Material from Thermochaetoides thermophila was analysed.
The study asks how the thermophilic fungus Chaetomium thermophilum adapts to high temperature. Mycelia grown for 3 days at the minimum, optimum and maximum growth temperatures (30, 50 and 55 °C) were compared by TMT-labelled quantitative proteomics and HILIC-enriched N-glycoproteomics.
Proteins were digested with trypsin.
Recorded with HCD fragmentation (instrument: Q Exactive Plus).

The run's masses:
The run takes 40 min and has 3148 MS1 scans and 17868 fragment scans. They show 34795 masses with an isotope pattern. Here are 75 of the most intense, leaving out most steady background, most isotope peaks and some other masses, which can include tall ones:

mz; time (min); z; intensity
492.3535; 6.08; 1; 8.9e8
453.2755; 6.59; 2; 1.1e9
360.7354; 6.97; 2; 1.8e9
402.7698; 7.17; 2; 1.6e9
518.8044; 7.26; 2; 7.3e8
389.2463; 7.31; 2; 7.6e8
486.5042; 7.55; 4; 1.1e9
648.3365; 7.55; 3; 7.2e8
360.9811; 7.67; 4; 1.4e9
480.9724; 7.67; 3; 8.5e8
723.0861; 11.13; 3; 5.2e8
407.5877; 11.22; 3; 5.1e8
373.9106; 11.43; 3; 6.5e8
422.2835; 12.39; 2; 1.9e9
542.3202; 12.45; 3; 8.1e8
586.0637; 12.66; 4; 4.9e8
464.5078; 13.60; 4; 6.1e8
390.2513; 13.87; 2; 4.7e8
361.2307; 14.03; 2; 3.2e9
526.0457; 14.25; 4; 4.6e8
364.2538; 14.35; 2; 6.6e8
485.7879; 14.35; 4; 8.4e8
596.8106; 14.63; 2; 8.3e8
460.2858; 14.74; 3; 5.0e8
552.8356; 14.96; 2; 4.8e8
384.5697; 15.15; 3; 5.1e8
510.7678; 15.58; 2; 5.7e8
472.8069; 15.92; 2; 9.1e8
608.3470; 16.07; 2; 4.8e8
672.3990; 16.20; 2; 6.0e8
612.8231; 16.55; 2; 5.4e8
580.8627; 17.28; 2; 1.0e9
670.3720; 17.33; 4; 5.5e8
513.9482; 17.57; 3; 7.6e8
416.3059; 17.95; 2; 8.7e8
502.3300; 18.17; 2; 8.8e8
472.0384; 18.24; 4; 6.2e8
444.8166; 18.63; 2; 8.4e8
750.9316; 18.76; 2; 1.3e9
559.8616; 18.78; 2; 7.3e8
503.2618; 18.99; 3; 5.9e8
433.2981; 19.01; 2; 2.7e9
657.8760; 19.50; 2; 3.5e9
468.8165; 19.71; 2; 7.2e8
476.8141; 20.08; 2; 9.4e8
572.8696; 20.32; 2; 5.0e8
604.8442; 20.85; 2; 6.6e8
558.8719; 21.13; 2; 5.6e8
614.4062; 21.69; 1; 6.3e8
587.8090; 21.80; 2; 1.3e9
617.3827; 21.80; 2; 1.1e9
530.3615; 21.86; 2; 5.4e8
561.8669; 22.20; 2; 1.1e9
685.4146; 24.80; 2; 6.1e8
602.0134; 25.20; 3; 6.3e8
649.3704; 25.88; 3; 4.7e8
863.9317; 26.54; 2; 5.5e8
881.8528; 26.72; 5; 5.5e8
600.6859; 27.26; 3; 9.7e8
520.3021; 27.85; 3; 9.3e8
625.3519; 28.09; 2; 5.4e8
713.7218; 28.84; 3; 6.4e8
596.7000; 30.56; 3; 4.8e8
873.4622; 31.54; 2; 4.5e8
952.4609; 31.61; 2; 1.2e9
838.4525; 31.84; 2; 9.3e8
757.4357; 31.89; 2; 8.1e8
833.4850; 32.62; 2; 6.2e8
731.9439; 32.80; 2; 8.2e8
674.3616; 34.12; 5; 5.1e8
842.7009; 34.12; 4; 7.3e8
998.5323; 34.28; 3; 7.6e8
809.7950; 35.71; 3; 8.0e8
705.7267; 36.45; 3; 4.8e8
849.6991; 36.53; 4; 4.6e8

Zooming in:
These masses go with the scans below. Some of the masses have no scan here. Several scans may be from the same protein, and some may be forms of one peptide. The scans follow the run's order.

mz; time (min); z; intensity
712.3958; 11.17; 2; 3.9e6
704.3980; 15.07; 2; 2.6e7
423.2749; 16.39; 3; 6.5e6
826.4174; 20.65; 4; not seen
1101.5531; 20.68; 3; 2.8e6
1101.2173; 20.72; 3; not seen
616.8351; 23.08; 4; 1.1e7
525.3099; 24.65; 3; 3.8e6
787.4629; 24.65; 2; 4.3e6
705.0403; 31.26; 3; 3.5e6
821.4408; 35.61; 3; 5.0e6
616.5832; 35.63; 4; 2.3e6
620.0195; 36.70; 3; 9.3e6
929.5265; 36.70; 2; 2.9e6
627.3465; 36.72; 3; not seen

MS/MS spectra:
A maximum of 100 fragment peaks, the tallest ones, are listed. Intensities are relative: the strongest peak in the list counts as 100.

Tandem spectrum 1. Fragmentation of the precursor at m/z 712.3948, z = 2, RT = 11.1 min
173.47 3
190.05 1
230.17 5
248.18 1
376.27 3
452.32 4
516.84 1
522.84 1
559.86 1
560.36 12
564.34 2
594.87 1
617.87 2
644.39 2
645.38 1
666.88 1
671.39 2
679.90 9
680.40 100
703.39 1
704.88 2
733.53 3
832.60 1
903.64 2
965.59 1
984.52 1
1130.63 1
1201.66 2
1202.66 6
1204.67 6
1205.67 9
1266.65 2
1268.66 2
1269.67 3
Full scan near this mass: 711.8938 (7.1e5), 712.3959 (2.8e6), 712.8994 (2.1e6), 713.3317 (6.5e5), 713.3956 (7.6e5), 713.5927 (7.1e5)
What each peak is: 190.05 -> b1 | 230.17 -> cleaved tag | 376.27 -> y1 | 452.32 -> y4^2 | 516.84 -> y5^2 | 560.36 -> y6^2 | 617.87 -> y7^2 | 680.40 -> precursor-CH4SO^2 | 703.39 -> precursor-H2O^2 | 733.53 -> y2 | 832.60 -> y3 | 903.64 -> y4 | 984.52 -> b7-CH4SO
Best match: (+42.01)-M(+15.99)DSEAVK(+229.16)K(+229.16) (99%)
Protein: Mitochondrial import inner membrane translocase subunit (CTHT_0023740, G0S516, Chaetomium thermophilum)

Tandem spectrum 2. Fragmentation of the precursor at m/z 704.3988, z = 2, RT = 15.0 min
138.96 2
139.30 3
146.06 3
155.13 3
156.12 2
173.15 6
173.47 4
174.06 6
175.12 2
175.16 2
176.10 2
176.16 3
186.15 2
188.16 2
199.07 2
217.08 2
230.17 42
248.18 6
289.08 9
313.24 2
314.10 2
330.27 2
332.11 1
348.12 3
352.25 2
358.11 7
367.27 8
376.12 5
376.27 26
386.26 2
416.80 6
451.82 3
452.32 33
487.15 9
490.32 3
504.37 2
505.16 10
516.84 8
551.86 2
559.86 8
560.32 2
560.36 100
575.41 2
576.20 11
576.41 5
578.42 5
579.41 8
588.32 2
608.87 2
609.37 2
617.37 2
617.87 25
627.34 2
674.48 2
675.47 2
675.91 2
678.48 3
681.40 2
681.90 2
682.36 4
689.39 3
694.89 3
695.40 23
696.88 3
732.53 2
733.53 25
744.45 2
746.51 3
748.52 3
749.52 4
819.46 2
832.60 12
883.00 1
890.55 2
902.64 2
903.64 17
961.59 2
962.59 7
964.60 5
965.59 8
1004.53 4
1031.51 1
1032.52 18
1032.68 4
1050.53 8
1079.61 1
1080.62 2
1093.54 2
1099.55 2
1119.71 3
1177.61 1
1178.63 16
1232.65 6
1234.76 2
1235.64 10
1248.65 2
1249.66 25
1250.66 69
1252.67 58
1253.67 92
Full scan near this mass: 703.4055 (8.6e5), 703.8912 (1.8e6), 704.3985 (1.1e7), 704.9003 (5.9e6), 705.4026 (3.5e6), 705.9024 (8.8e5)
Compared with scan 1, the neutral mass is about 15.99 Da lighter. The peaks in common include scan 1's y1, y2, y3, y4, y4^2, y5^2, y6^2 and y7^2. Shifted by that mass: scan 1's b1 to 174.06.
What each peak is: 146.06 -> a1 | 174.06 -> b1 | 199.07 -> internal SE-H2O | 217.08 -> internal SE | 230.17 -> cleaved tag | 289.08 -> b2 | 314.10 -> internal DSE-H2O | 332.11 -> internal DSE | 348.12 -> a3 | 358.11 -> b3-H2O | 376.12 -> b3 | 376.27 -> y1 | 452.32 -> y4^2 | 487.15 -> b4-H2O | 505.16 -> b4 | 516.84 -> y5^2 | 560.36 -> y6^2 | 576.20 -> b5 | 608.87 -> y7-H2O^2 | 609.37 -> y7-H2O^2 iso1 | 617.87 -> y7^2 | 695.40 -> precursor-H2O^2 | 733.53 -> y2 | 832.60 -> y3 | 903.64 -> y4 | 1004.53 -> a7 | 1032.52 -> b7 | 1032.68 -> y5 | 1119.71 -> y6
Best match: (+42.01)-MDSEAVK(+229.16)K(+229.16) (99%)
Protein: Mitochondrial import inner membrane translocase subunit (CTHT_0023740, G0S516, Chaetomium thermophilum)

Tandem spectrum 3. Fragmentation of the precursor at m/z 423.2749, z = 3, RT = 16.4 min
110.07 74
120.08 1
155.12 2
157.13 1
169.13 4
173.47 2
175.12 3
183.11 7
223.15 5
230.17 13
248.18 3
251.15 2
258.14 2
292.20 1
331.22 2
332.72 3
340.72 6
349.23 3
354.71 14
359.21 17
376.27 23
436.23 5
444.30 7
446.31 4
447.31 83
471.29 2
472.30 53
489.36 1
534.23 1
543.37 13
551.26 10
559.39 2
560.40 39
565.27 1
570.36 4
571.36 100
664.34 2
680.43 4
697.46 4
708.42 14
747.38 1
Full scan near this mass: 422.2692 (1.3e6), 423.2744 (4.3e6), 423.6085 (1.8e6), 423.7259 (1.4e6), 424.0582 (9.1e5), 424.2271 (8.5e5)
What each peak is: 110.07 -> H immonium | 223.15 -> internal HI-CO | 230.17 -> cleaved tag | 251.15 -> internal HI | 331.22 -> a1 | 340.72 -> y4-NH3^2 | 349.23 -> y4^2 | 354.71 -> b4^2 | 359.21 -> b1 | 376.27 -> y1 | 444.30 -> a2 | 447.31 -> y2 | 472.30 -> b2 | 543.37 -> a3 | 560.40 -> y3 | 571.36 -> b3 | 680.43 -> y4-NH3 | 697.46 -> y4 | 708.42 -> b4
Best match: (+229.16)-ELVHIAK(+229.16) (99%)
Protein: Serine/threonine-protein kinase TOR (CTHT_0046380, G0S9M0, Chaetomium thermophilum)

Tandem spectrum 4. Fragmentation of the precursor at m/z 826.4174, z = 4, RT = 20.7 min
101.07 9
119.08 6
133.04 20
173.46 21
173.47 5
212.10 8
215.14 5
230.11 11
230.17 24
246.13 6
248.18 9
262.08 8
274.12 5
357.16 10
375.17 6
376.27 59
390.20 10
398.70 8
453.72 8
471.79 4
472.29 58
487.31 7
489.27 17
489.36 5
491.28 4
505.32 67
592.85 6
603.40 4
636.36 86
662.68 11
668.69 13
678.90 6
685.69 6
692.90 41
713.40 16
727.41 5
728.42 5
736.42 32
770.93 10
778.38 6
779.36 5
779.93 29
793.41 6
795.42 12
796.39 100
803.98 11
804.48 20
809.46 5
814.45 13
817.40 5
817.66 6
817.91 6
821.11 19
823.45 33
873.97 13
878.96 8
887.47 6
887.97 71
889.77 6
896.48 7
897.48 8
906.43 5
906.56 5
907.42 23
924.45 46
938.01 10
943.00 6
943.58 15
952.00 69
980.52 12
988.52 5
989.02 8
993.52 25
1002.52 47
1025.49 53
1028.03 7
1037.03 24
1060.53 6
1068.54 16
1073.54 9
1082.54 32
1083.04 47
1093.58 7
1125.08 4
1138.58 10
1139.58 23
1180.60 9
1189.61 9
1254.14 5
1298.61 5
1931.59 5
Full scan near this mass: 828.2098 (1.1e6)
What each peak is: 101.07 -> Q immonium | 133.04 -> C(cam) immonium | 212.10 -> internal QT-H2O | 215.14 -> internal LT | 230.11 -> internal QT | 230.17 -> cleaved tag | 246.13 -> internal C(+57.02)L-CO | 262.08 -> internal TC(+57.02) | 274.12 -> internal C(+57.02)L | 357.16 -> internal TC(+57.02)L-H2O | 375.17 -> internal TC(+57.02)L | 376.27 -> y1 | 390.20 -> b1 | 398.70 -> y4^2 | 453.72 -> y5-H2O^2 | 472.29 -> b4^2 | 487.31 -> y2-H2O | 489.27 -> b2 | 505.32 -> y2 | 592.85 -> b7^2 | 636.36 -> y3 | 692.90 -> b9^2 | 727.41 -> b10-H2O^2 | 736.42 -> b10^2 | 770.93 -> b11-H2O^2 | 778.38 -> y4-H2O | 779.36 -> y4-NH3 | 779.93 -> b11^2 | 796.39 -> y4 | 814.45 -> b12-H2O^2 | 823.45 -> b12^2 | 878.96 -> b13-H2O^2 | 887.97 -> b13^2 | 906.43 -> y5-H2O | 907.42 -> y5-NH3 | 924.45 -> y5 | 943.00 -> b14-H2O^2 | 943.58 -> b4 | 952.00 -> b14^2 | 993.52 -> b15-H2O^2 | 1002.52 -> b15^2 | 1025.49 -> y6 | 1073.54 -> b16-H2O^2 | 1082.54 -> b16^2 | 1083.04 -> b16^2 iso1 | 1138.58 -> y7 | 1139.58 -> y7 iso1 | 1180.60 -> b18-H2O^2 | 1189.61 -> b18^2 | 1298.61 -> y8
Best match: (+229.16)-C(+57.02)VPK(+229.16)PGSSLSSSEQTC(+57.02)LTQC(+57.02)MEK(+229.16) isolated at M+1 (99%)
Protein: Mitochondrial import inner membrane translocase subunit (CTHT_0023740, G0S516, Chaetomium thermophilum)

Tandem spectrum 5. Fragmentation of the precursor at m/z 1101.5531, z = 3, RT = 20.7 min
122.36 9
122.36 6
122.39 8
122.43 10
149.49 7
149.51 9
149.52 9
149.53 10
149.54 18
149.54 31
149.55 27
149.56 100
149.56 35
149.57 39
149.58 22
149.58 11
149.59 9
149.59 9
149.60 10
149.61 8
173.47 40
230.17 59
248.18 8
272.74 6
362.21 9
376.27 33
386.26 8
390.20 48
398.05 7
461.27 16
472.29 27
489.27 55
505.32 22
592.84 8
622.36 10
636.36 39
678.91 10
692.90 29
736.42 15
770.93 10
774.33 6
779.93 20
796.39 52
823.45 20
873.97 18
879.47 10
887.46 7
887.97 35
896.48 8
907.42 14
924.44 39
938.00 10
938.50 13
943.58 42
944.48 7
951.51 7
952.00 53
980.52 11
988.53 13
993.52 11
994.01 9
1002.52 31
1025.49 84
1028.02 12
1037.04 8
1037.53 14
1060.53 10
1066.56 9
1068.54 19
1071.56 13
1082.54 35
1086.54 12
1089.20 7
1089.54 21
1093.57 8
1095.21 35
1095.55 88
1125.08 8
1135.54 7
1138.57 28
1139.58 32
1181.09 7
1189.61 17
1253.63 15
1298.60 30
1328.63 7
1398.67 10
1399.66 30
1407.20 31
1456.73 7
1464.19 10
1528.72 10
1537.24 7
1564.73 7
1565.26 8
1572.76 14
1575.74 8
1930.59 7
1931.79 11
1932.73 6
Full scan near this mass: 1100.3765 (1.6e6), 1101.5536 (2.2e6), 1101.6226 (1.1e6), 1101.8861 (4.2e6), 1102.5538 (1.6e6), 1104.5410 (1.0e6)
What each peak is: 230.17 -> cleaved tag | 362.21 -> a1 | 376.27 -> y1 | 390.20 -> b1 | 461.27 -> a2 | 472.29 -> b4^2 | 489.27 -> b2 | 505.32 -> y2 | 592.84 -> b7^2 | 636.36 -> y3 | 692.90 -> b9^2 | 736.42 -> b10^2 | 770.93 -> b11-H2O^2 | 779.93 -> b11^2 | 796.39 -> y4 | 823.45 -> b12^2 | 879.47 -> b13-NH3^2 | 887.97 -> b13^2 | 907.42 -> y5-NH3 | 924.44 -> y5 | 943.58 -> b4 | 952.00 -> b14^2 | 993.52 -> b15-H2O^2 | 994.01 -> b15-NH3^2 | 1002.52 -> b15^2 | 1025.49 -> y6 | 1082.54 -> b16^2 | 1095.21 -> precursor-H2O^3 | 1095.55 -> precursor-NH3^3 | 1138.57 -> y7 | 1139.58 -> y7 iso1 | 1181.09 -> b18-NH3^2 | 1189.61 -> b18^2 | 1253.63 -> b19^2 | 1298.60 -> y8 | 1398.67 -> y21-NH3^2 | 1399.66 -> y9 | 1407.20 -> y21^2 | 1456.73 -> y22^2
Best match: (+229.16)-C(+57.02)VPK(+229.16)PGSSLSSSEQTC(+57.02)LTQC(+57.02)MEK(+229.16) isolated at M+1 (99%)
Protein: Mitochondrial import inner membrane translocase subunit (CTHT_0023740, G0S516, Chaetomium thermophilum)

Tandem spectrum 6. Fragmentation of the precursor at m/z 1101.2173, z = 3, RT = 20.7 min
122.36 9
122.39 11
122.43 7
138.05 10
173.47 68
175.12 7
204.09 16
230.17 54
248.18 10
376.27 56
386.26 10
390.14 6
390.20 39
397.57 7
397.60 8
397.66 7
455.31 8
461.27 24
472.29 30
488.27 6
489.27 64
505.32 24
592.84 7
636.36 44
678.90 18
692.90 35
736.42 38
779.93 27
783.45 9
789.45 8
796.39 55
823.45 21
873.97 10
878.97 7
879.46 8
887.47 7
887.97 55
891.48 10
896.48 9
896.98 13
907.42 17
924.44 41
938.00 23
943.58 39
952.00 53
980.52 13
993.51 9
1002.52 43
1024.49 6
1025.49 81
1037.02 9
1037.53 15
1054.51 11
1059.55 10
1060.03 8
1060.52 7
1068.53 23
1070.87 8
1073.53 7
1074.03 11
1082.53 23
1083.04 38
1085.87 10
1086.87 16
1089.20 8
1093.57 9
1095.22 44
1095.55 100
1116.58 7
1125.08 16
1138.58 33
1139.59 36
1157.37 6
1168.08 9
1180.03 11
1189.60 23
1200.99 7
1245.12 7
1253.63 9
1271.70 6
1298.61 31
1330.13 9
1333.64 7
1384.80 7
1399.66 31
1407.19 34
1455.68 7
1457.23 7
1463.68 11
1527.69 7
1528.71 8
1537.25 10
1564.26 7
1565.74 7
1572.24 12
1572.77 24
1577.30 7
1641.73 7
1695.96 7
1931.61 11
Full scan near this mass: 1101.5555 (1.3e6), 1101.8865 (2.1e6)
What each peak is: 230.17 -> cleaved tag | 376.27 -> y1 | 390.14 -> internal QTC(+57.02) | 390.20 -> b1 | 455.31 -> internal PK(+229.16) | 461.27 -> a2 | 472.29 -> b4^2 | 489.27 -> b2 | 505.32 -> y2 | 592.84 -> b7^2 | 636.36 -> y3 | 692.90 -> b9^2 | 736.42 -> b10^2 | 779.93 -> b11^2 | 783.45 -> internal PK(+229.16)PGSS | 796.39 -> y4 | 823.45 -> b12^2 | 878.97 -> b13-H2O^2 | 879.46 -> b13-NH3^2 | 887.97 -> b13^2 | 907.42 -> y5-NH3 | 924.44 -> y5 | 943.58 -> b4 | 952.00 -> b14^2 | 993.51 -> b15-H2O^2 | 1002.52 -> b15^2 | 1025.49 -> y6 | 1073.53 -> b16-H2O^2 | 1074.03 -> b16-NH3^2 | 1082.53 -> b16^2 | 1095.22 -> precursor-H2O^3 | 1095.55 -> precursor-NH3^3 | 1138.58 -> y7 | 1139.59 -> y7 iso1 | 1180.03 -> y19^2 | 1189.60 -> b18^2 | 1245.12 -> b19-NH3^2 | 1253.63 -> b19^2 | 1271.70 -> b8 | 1298.61 -> y8 | 1333.64 -> b20^2 | 1384.80 -> b9 | 1399.66 -> y9 | 1407.19 -> y21^2 | 1463.68 -> b22^2
Best match: (+229.16)-C(+57.02)VPK(+229.16)PGSSLSSSEQTC(+57.02)LTQC(+57.02)MEK(+229.16) (99%)
Protein: Mitochondrial import inner membrane translocase subunit (CTHT_0023740, G0S516, Chaetomium thermophilum)

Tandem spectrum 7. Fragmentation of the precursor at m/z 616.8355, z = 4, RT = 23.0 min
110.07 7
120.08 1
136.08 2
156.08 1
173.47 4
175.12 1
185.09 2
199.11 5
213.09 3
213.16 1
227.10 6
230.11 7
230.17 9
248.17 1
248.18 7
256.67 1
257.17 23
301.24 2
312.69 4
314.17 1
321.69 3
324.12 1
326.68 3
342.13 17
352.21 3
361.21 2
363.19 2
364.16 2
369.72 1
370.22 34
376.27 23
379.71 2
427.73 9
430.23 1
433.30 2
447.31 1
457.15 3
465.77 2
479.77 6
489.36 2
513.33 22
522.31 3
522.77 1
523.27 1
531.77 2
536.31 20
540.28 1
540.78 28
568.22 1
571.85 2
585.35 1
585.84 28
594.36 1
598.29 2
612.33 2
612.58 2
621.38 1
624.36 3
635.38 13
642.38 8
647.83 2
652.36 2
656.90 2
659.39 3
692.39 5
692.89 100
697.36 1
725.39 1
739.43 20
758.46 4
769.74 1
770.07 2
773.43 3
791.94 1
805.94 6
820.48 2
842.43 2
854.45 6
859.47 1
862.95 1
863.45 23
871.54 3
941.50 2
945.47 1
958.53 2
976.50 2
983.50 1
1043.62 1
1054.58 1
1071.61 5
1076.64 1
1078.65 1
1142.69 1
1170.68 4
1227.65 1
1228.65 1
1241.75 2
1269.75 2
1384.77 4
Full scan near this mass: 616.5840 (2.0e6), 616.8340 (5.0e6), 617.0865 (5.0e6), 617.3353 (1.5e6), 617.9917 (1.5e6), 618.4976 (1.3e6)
What each peak is: 110.07 -> H immonium | 185.09 -> internal DP-CO | 199.11 -> internal PE-CO | 213.09 -> internal DP | 213.16 -> internal VL | 227.10 -> internal PE | 230.17 -> cleaved tag | 257.17 -> y2^2 | 312.69 -> y3-H2O^2 | 314.17 -> internal VVD | 321.69 -> y3^2 | 324.12 -> internal DPE-H2O | 342.13 -> internal DPE | 361.21 -> y4-H2O^2 | 364.16 -> internal PEH | 370.22 -> y4^2 | 376.27 -> y1 | 379.71 -> b4^2 | 427.73 -> y5^2 | 430.23 -> b5^2 | 457.15 -> internal DPED | 479.77 -> b6^2 | 513.33 -> y2 | 531.77 -> y7-H2O^2 | 536.31 -> b7^2 | 540.78 -> y7^2 | 568.22 -> internal PEDPE | 585.84 -> b8^2 | 598.29 -> y8^2 | 612.33 -> precursor-H2O^4 | 612.58 -> precursor-NH3^4 | 624.36 -> y3-H2O | 635.38 -> b9^2 | 642.38 -> y3 | 647.83 -> y9^2 | 692.89 -> b10^2 | 697.36 -> y10^2 | 739.43 -> y4 | 805.94 -> b12^2 | 842.43 -> b5-NH3 | 854.45 -> y5 | 859.47 -> b5 | 863.45 -> b13^2 | 941.50 -> b6-NH3 | 958.53 -> b6 | 976.50 -> b15^2 | 983.50 -> y6 | 1043.62 -> a7 | 1054.58 -> b7-NH3 | 1071.61 -> b7 | 1142.69 -> a8 | 1170.68 -> b8 | 1241.75 -> a9 | 1269.75 -> b9 | 1384.77 -> b10
Best match: (+229.16)-GRWETVLVVDPEDPEHK(+229.16) (99%)
Protein: Putative mitochondrion protein (CTHT_0058180, G0SCR7, Chaetomium thermophilum)

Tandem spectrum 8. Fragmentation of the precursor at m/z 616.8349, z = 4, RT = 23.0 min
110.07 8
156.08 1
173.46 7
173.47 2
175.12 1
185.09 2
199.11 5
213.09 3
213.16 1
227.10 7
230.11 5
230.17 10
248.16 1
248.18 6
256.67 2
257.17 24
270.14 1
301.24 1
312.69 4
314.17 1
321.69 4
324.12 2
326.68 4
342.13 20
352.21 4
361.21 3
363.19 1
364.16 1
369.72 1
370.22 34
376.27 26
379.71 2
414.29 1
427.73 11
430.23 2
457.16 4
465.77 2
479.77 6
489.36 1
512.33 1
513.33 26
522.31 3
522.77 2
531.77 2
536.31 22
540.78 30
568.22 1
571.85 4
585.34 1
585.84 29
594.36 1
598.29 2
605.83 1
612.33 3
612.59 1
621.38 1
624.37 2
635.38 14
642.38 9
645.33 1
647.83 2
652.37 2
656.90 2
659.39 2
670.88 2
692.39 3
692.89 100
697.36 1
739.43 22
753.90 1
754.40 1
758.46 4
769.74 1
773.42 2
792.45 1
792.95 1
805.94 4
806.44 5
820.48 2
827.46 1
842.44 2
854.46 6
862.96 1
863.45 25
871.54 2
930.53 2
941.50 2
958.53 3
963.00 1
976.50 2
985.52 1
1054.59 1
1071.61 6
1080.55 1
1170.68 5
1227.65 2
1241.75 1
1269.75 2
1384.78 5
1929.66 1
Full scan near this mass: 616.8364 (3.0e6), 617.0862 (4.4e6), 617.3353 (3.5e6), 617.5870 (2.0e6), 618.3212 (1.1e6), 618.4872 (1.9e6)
Same precursor as scan 7 and at about the same time. Shared peaks include scan 7's y4, y4^2, y5, y5^2, y7^2, y8^2, y9^2 and y10^2.
What each peak is: 110.07 -> H immonium | 185.09 -> internal DP-CO | 199.11 -> internal PE-CO | 213.09 -> internal DP | 213.16 -> internal VL | 227.10 -> internal PE | 230.17 -> cleaved tag | 257.17 -> y2^2 | 312.69 -> y3-H2O^2 | 314.17 -> internal VVD | 321.69 -> y3^2 | 324.12 -> internal DPE-H2O | 342.13 -> internal DPE | 361.21 -> y4-H2O^2 | 364.16 -> internal PEH | 370.22 -> y4^2 | 376.27 -> y1 | 379.71 -> b4^2 | 427.73 -> y5^2 | 430.23 -> b5^2 | 457.16 -> internal DPED | 479.77 -> b6^2 | 513.33 -> y2 | 531.77 -> y7-H2O^2 | 536.31 -> b7^2 | 540.78 -> y7^2 | 568.22 -> internal PEDPE | 585.84 -> b8^2 | 598.29 -> y8^2 | 612.33 -> precursor-H2O^4 | 612.59 -> precursor-H2O^4 iso1 | 624.37 -> y3-H2O | 635.38 -> b9^2 | 642.38 -> y3 | 647.83 -> y9^2 | 692.89 -> b10^2 | 697.36 -> y10^2 | 739.43 -> y4 | 753.90 -> y11^2 | 754.40 -> y11^2 iso1 | 805.94 -> b12^2 | 806.44 -> b12^2 iso1 | 842.44 -> b5-NH3 | 854.46 -> y5 | 863.45 -> b13^2 | 930.53 -> a6 | 941.50 -> b6-NH3 | 958.53 -> b6 | 976.50 -> b15^2 | 1054.59 -> b7-NH3 | 1071.61 -> b7 | 1080.55 -> y7 | 1170.68 -> b8 | 1241.75 -> a9 | 1269.75 -> b9 | 1384.78 -> b10
Best match: (+229.16)-GRWETVLVVDPEDPEHK(+229.16) (99%)
Protein: Putative mitochondrion protein (CTHT_0058180, G0SCR7, Chaetomium thermophilum)

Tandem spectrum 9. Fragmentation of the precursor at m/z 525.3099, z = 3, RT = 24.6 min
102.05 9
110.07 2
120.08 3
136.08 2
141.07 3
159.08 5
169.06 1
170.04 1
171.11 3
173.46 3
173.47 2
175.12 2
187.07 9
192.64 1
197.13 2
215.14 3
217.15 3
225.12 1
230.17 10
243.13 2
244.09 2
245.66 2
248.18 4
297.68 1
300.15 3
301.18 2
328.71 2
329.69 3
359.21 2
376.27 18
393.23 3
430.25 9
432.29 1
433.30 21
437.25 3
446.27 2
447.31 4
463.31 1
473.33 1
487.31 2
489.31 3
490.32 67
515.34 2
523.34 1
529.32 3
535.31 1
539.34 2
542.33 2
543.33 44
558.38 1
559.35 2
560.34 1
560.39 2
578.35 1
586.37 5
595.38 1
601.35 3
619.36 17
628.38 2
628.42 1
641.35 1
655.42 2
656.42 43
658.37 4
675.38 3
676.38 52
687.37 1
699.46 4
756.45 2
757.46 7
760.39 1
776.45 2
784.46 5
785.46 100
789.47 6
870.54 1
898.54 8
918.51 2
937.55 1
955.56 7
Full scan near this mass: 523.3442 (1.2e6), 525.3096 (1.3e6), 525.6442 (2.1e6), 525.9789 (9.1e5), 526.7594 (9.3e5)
What each peak is: 102.05 -> E immonium | 159.08 -> internal GE-CO | 169.06 -> internal GE-H2O | 171.11 -> internal IG | 187.07 -> internal GE | 215.14 -> internal IE-CO | 217.15 -> y2^2 | 225.12 -> internal IE-H2O | 230.17 -> cleaved tag | 243.13 -> internal IE | 244.09 -> internal GEG | 245.66 -> y3^2 | 300.15 -> internal EIG | 301.18 -> y4-H2O^2 | 329.69 -> y5-H2O^2 | 359.21 -> b1 | 376.27 -> y1 | 430.25 -> b2 | 433.30 -> y2 | 490.32 -> y3 | 515.34 -> a3 | 543.33 -> b3 | 601.35 -> y4-H2O | 619.36 -> y4 | 628.42 -> a4 | 656.42 -> b4 | 658.37 -> y5-H2O | 676.38 -> y5 | 757.46 -> a5 | 785.46 -> b5 | 789.47 -> y6 | 870.54 -> a6 | 898.54 -> b6 | 918.51 -> y7 | 937.55 -> b7-H2O | 955.56 -> b7
Best match: (+229.16)-EALIEIGEGGK(+229.16) (99%)
Protein: Uncharacterized protein (CTHT_0071490, G0SFN5, Chaetomium thermophilum)

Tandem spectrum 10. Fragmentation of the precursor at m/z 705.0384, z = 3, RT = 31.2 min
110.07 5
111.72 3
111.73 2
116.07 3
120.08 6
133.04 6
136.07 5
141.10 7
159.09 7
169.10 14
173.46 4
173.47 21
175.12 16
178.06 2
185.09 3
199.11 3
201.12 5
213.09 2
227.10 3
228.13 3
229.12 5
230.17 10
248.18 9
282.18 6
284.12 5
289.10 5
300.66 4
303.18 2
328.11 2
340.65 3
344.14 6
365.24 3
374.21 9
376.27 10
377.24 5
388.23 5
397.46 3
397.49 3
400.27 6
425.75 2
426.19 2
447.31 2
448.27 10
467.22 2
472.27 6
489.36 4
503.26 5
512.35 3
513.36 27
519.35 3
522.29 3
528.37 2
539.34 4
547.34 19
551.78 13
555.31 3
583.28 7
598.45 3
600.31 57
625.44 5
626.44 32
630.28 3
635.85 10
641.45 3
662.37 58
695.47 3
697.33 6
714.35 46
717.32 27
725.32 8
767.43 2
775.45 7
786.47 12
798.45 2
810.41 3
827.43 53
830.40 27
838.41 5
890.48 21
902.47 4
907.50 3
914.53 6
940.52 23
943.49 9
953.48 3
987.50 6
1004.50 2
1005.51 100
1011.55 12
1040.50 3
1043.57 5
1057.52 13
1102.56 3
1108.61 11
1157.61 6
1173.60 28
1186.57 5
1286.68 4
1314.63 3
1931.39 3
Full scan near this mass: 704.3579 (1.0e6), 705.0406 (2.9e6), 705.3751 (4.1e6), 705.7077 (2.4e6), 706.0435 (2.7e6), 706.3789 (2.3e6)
What each peak is: 120.08 -> F immonium | 141.10 -> internal PA-CO | 169.10 -> internal PA | 175.12 -> y1 | 185.09 -> internal DP-CO | 199.11 -> internal PE-CO | 201.12 -> internal DI-CO | 213.09 -> internal DP | 227.10 -> internal PE | 228.13 -> internal LN | 229.12 -> internal DI | 230.17 -> cleaved tag | 282.18 -> internal PAL | 284.12 -> internal DPA | 300.66 -> y5^2 | 303.18 -> y2 | 328.11 -> internal DDP | 344.14 -> internal DID | 374.21 -> y3 | 377.24 -> b1 | 448.27 -> b2 | 503.26 -> y4 | 519.35 -> a3 | 547.34 -> b3 | 583.28 -> y5-NH3 | 600.31 -> y5 | 662.37 -> b4 | 697.33 -> y6-NH3 | 714.35 -> y6 | 775.45 -> b5 | 810.41 -> y7-NH3 | 827.43 -> y7 | 890.48 -> b6 | 940.52 -> y8 | 987.50 -> b7-H2O | 1005.51 -> b7 | 1011.55 -> y9 | 1102.56 -> b8 | 1108.61 -> y10 | 1173.60 -> b9 | 1286.68 -> b10
Best match: (+229.16)-FAVDIDDPALLNPEAQR (99%)
Protein: Serine/threonine-protein kinase TOR (CTHT_0046380, G0S9M0, Chaetomium thermophilum)

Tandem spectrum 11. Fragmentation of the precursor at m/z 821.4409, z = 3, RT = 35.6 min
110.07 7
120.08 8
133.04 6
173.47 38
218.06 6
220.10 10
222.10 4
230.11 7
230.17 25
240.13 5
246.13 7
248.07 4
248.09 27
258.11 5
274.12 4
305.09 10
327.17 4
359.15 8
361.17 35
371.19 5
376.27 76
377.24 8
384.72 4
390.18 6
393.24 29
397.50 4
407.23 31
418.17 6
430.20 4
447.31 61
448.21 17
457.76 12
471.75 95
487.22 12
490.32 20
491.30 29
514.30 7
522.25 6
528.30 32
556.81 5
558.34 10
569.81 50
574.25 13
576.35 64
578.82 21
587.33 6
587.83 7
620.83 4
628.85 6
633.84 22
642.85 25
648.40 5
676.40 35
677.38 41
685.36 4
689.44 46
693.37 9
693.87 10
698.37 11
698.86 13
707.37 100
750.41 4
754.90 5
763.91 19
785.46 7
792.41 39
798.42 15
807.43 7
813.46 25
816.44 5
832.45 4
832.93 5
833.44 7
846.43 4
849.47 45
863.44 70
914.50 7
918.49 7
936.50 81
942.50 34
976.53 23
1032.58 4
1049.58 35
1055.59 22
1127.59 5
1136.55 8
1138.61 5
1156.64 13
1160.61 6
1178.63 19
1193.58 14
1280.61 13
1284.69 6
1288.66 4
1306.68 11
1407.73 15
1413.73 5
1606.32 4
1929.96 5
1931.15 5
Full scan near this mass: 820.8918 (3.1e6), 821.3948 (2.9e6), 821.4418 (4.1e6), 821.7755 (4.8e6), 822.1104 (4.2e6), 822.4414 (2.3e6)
What each peak is: 110.07 -> H immonium | 120.08 -> F immonium | 133.04 -> C(cam) immonium | 230.11 -> internal TQ | 230.17 -> cleaved tag | 246.13 -> internal C(+57.02)L-CO | 248.07 -> internal SC(+57.02) | 258.11 -> internal QE | 274.12 -> internal C(+57.02)L | 359.15 -> internal TQE | 371.19 -> internal QEL | 376.27 -> y1 | 377.24 -> b1 | 407.23 -> b4^2 | 447.31 -> y2 | 471.75 -> b5^2 | 490.32 -> b2 | 528.30 -> b6^2 | 558.34 -> y3-H2O | 569.81 -> b7-H2O^2 | 576.35 -> y3 | 578.82 -> b7^2 | 633.84 -> b8-H2O^2 | 642.85 -> b8^2 | 648.40 -> a3 | 676.40 -> b3 | 689.44 -> y4 | 698.37 -> b9-H2O^2 | 698.86 -> b9-NH3^2 | 707.37 -> b9^2 | 754.90 -> b10-H2O^2 | 763.91 -> b10^2 | 785.46 -> a4 | 798.42 -> b11-H2O^2 | 807.43 -> b11^2 | 813.46 -> b4 | 832.45 -> y5-NH3 | 849.47 -> y5 | 914.50 -> a5 | 918.49 -> y6-H2O | 936.50 -> y6 | 942.50 -> b5 | 1049.58 -> y7 | 1055.59 -> b6 | 1156.64 -> b7 | 1160.61 -> y8-H2O | 1178.63 -> y8 | 1284.69 -> b8 | 1288.66 -> y9-H2O | 1306.68 -> y9 | 1407.73 -> y10 | 1413.73 -> b9
Best match: (+229.16)-FIWHELTQELSC(+57.02)LEAK(+229.16) (99%)
Protein: Uncharacterized protein (CTHT_0000700, G0RYV4, Chaetomium thermophilum)

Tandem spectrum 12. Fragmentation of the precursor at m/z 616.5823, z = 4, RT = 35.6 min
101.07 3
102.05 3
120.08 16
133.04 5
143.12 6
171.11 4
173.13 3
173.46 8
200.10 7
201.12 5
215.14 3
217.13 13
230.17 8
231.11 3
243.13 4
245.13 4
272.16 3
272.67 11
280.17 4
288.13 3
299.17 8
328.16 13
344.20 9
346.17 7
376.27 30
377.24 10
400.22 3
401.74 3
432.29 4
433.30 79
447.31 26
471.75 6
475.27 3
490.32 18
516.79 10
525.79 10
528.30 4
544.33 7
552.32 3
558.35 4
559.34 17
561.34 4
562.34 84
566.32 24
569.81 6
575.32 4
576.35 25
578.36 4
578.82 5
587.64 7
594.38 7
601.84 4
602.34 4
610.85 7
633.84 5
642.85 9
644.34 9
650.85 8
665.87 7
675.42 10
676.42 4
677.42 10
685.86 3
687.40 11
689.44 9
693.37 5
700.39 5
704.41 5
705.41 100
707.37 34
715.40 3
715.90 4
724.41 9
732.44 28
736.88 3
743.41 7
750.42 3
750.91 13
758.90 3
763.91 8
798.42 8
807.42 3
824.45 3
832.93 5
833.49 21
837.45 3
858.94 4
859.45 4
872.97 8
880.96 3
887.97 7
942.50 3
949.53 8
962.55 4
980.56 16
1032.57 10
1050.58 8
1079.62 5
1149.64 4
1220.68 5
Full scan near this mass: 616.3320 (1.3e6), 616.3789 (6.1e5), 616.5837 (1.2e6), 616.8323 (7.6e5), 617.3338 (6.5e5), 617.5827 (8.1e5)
What each peak is: 101.07 -> Q immonium | 102.05 -> E immonium | 120.08 -> F immonium | 133.04 -> C(cam) immonium | 230.17 -> cleaved tag | 376.27 -> y1 | 377.24 -> b1 | 447.31 -> y2 | 471.75 -> b5^2 | 490.32 -> b2 | 516.79 -> y7-NH3^2 | 528.30 -> b6^2 | 558.35 -> y3-H2O | 569.81 -> b7-H2O^2 | 576.35 -> y3 | 578.82 -> b7^2 | 633.84 -> b8-H2O^2 | 642.85 -> b8^2 | 689.44 -> y4 | 707.37 -> b9^2 | 763.91 -> b10^2 | 798.42 -> b11-H2O^2 | 807.42 -> b11^2 | 942.50 -> b5
Best match: (+229.16)-FIWHELTQELSC(+57.02)LEAK(+229.16) isolated at M+1 (99%)
Protein: Uncharacterized protein (CTHT_0000700, G0RYV4, Chaetomium thermophilum)

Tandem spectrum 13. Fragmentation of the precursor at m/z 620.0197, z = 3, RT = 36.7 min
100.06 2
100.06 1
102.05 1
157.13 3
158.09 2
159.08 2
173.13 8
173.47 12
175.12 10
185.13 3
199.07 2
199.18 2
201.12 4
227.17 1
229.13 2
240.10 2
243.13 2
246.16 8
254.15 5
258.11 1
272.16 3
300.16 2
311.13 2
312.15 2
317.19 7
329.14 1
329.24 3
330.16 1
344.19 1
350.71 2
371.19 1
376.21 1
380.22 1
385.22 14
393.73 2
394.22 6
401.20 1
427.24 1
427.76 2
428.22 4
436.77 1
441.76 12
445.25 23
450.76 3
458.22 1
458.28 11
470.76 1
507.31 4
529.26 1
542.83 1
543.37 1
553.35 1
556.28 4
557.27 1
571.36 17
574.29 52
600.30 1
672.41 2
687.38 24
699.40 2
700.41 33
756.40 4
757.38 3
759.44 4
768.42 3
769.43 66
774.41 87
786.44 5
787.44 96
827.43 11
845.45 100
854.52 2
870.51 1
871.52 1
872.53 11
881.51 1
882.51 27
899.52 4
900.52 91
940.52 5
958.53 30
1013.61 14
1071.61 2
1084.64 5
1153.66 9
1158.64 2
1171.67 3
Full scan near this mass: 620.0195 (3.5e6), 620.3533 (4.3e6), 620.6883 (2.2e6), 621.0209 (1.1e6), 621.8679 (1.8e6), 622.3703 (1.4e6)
What each peak is: 102.05 -> E immonium | 157.13 -> internal LA-CO | 158.09 -> y1-NH3 | 159.08 -> internal AS | 173.13 -> internal SL-CO | 175.12 -> y1 | 185.13 -> internal LA | 199.18 -> internal LL-CO | 201.12 -> internal SL | 227.17 -> internal LL | 229.13 -> y2-NH3 | 240.10 -> internal EQ-H2O | 243.13 -> internal EL | 246.16 -> y2 | 254.15 -> internal LAS-H2O | 258.11 -> internal EQ | 272.16 -> internal LAS | 300.16 -> y3-NH3 | 311.13 -> internal EQA-H2O | 312.15 -> internal LES-H2O | 317.19 -> y3 | 329.14 -> internal EQA | 329.24 -> b1 | 330.16 -> internal LES | 344.19 -> y6^2 | 371.19 -> internal LEQ | 401.20 -> internal ASLE | 427.24 -> y4-H2O | 428.22 -> y4-NH3 | 445.25 -> y4 | 458.22 -> internal SLEQ | 458.28 -> b2 | 470.76 -> y9-H2O^2 | 543.37 -> a3 | 553.35 -> b3-H2O | 556.28 -> y5-H2O | 557.27 -> y5-NH3 | 571.36 -> b3 | 574.29 -> y5 | 672.41 -> a4 | 687.38 -> y6 | 700.41 -> b4 | 756.40 -> y7-H2O | 757.38 -> y7-NH3 | 759.44 -> a5 | 769.43 -> b5-H2O | 774.41 -> y7 | 787.44 -> b5 | 827.43 -> y8-H2O | 845.45 -> y8 | 872.53 -> a6 | 882.51 -> b6-H2O | 900.52 -> b6 | 940.52 -> y9-H2O | 958.53 -> y9 | 1013.61 -> b7 | 1071.61 -> y10 | 1084.64 -> b8 | 1153.66 -> b9-H2O | 1158.64 -> y11 | 1171.67 -> b9
Best match: (+229.16)-VELESLLASLEQAAR (99%)
Protein: Uncharacterized protein (CTHT_0025950, G0S695, Chaetomium thermophilum)

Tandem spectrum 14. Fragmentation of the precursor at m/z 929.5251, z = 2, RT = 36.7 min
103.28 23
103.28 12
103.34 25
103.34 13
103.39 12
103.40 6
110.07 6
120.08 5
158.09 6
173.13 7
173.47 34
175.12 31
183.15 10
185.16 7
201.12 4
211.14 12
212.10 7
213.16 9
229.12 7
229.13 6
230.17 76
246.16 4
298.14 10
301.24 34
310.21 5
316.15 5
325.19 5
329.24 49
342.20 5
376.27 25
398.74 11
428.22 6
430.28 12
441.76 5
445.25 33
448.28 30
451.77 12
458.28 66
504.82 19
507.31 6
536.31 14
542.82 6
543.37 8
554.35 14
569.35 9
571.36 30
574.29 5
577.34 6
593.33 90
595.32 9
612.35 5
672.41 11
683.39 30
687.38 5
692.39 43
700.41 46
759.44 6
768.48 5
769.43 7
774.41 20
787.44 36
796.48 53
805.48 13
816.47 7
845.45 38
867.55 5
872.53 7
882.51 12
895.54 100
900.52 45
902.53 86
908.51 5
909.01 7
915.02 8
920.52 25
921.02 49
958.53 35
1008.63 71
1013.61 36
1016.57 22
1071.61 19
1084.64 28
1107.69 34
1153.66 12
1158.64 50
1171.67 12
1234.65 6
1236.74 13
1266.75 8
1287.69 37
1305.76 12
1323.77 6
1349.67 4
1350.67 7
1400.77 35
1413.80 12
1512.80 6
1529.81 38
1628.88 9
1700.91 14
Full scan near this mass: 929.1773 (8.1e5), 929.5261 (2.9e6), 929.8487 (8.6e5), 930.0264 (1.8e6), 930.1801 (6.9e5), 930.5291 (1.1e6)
Same neutral mass as scan 13, in a different charge state and at about the same time. Recurring here: that scan's y4, y5, y6, y7, y8, y9, y10 and y11.
What each peak is: 158.09 -> y1-NH3 | 173.13 -> internal SL-CO | 175.12 -> y1 | 201.12 -> internal SL | 229.13 -> y2-NH3 | 230.17 -> cleaved tag | 246.16 -> y2 | 301.24 -> a1 | 329.24 -> b1 | 428.22 -> y4-NH3 | 430.28 -> a2 | 445.25 -> y4 | 458.28 -> b2 | 536.31 -> y10^2 | 543.37 -> a3 | 571.36 -> b3 | 574.29 -> y5 | 672.41 -> a4 | 687.38 -> y6 | 700.41 -> b4 | 759.44 -> a5 | 769.43 -> b5-H2O | 774.41 -> y7 | 787.44 -> b5 | 845.45 -> y8 | 872.53 -> a6 | 882.51 -> b6-H2O | 900.52 -> b6 | 920.52 -> precursor-H2O^2 | 921.02 -> precursor-H2O^2 iso1 | 958.53 -> y9 | 1013.61 -> b7 | 1071.61 -> y10 | 1084.64 -> b8 | 1153.66 -> b9-H2O | 1158.64 -> y11 | 1171.67 -> b9 | 1266.75 -> b10-H2O | 1287.69 -> y12 | 1400.77 -> y13 | 1413.80 -> b11 | 1529.81 -> y14
Best match: (+229.16)-VELESLLASLEQAAR (99%)
Protein: Uncharacterized protein (CTHT_0025950, G0S695, Chaetomium thermophilum)

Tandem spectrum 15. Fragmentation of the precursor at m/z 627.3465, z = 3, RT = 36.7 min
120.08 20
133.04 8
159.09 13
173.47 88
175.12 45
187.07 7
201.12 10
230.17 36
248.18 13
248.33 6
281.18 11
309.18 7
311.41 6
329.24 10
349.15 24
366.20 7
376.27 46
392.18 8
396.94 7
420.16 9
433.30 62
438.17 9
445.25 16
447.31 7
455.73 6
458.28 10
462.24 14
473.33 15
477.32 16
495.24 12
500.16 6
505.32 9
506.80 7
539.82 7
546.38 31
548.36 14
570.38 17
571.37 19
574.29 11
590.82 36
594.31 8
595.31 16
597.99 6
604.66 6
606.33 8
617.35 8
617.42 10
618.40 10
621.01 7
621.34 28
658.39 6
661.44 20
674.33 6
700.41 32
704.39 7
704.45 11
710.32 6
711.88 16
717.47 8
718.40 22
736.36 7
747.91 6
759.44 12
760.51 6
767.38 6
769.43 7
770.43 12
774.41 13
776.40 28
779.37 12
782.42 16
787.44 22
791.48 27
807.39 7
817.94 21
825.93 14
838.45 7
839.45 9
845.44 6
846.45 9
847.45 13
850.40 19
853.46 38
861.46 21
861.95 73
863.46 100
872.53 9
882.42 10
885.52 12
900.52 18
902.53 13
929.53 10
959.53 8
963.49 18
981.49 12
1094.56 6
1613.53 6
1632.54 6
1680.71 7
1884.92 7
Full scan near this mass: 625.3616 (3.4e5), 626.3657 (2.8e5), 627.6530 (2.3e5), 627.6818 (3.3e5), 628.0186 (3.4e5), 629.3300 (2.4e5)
What each peak is: no ion series assigned
Best match: unassigned

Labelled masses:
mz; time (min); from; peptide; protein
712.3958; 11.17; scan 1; (+42.01)-M(+15.99)DSEAVK(+229.16)K(+229.16); Mitochondrial import inner membrane translocase subunit (G0S516)
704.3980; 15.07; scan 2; (+42.01)-MDSEAVK(+229.16)K(+229.16); Mitochondrial import inner membrane translocase subunit (G0S516)
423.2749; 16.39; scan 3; (+229.16)-ELVHIAK(+229.16); Serine/threonine-protein kinase TOR (G0S9M0)
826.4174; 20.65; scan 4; (+229.16)-C(+57.02)VPK(+229.16)PGSSLSSSEQTC(+57.02)LTQC(+57.02)MEK(+229.16) isolated at M+1; Mitochondrial import inner membrane translocase subunit (G0S516)
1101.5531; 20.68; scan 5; (+229.16)-C(+57.02)VPK(+229.16)PGSSLSSSEQTC(+57.02)LTQC(+57.02)MEK(+229.16) isolated at M+1; Mitochondrial import inner membrane translocase subunit (G0S516)
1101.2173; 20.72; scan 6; (+229.16)-C(+57.02)VPK(+229.16)PGSSLSSSEQTC(+57.02)LTQC(+57.02)MEK(+229.16); Mitochondrial import inner membrane translocase subunit (G0S516)
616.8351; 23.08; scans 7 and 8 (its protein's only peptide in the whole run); (+229.16)-GRWETVLVVDPEDPEHK(+229.16); Putative mitochondrion protein (G0SCR7) (rests on one peptide)
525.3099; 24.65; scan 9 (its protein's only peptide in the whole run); (+229.16)-EALIEIGEGGK(+229.16); Uncharacterized protein (G0SFN5) (rests on one peptide)
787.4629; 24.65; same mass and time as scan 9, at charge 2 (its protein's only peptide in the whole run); (+229.16)-EALIEIGEGGK(+229.16); Uncharacterized protein (G0SFN5) (rests on one peptide)
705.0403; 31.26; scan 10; (+229.16)-FAVDIDDPALLNPEAQR; Serine/threonine-protein kinase TOR (G0S9M0)
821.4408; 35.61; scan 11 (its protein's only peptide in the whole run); (+229.16)-FIWHELTQELSC(+57.02)LEAK(+229.16); Uncharacterized protein (G0RYV4) (rests on one peptide)
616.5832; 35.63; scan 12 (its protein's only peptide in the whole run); (+229.16)-FIWHELTQELSC(+57.02)LEAK(+229.16) isolated at M+1; Uncharacterized protein (G0RYV4) (rests on one peptide)
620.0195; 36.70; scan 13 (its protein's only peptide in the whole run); (+229.16)-VELESLLASLEQAAR; Uncharacterized protein (G0S695) (rests on one peptide)
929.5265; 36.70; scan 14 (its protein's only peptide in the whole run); (+229.16)-VELESLLASLEQAAR; Uncharacterized protein (G0S695) (rests on one peptide)
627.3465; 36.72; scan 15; no label; -

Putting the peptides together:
- Scans 1, 2, 4, 5 and 6: 2 peptides of Mitochondrial import inner membrane translocase subunit (CTHT_0023740, G0S516, Chaetomium thermophilum). These scans cover residues 1-8 and 38-60 of its 89 residues.
- Scans 3 and 10: 2 peptides of Serine/threonine-protein kinase TOR (CTHT_0046380, G0S9M0, Chaetomium thermophilum). These scans cover residues 39-45 and 1643-1659 of its 2440 residues.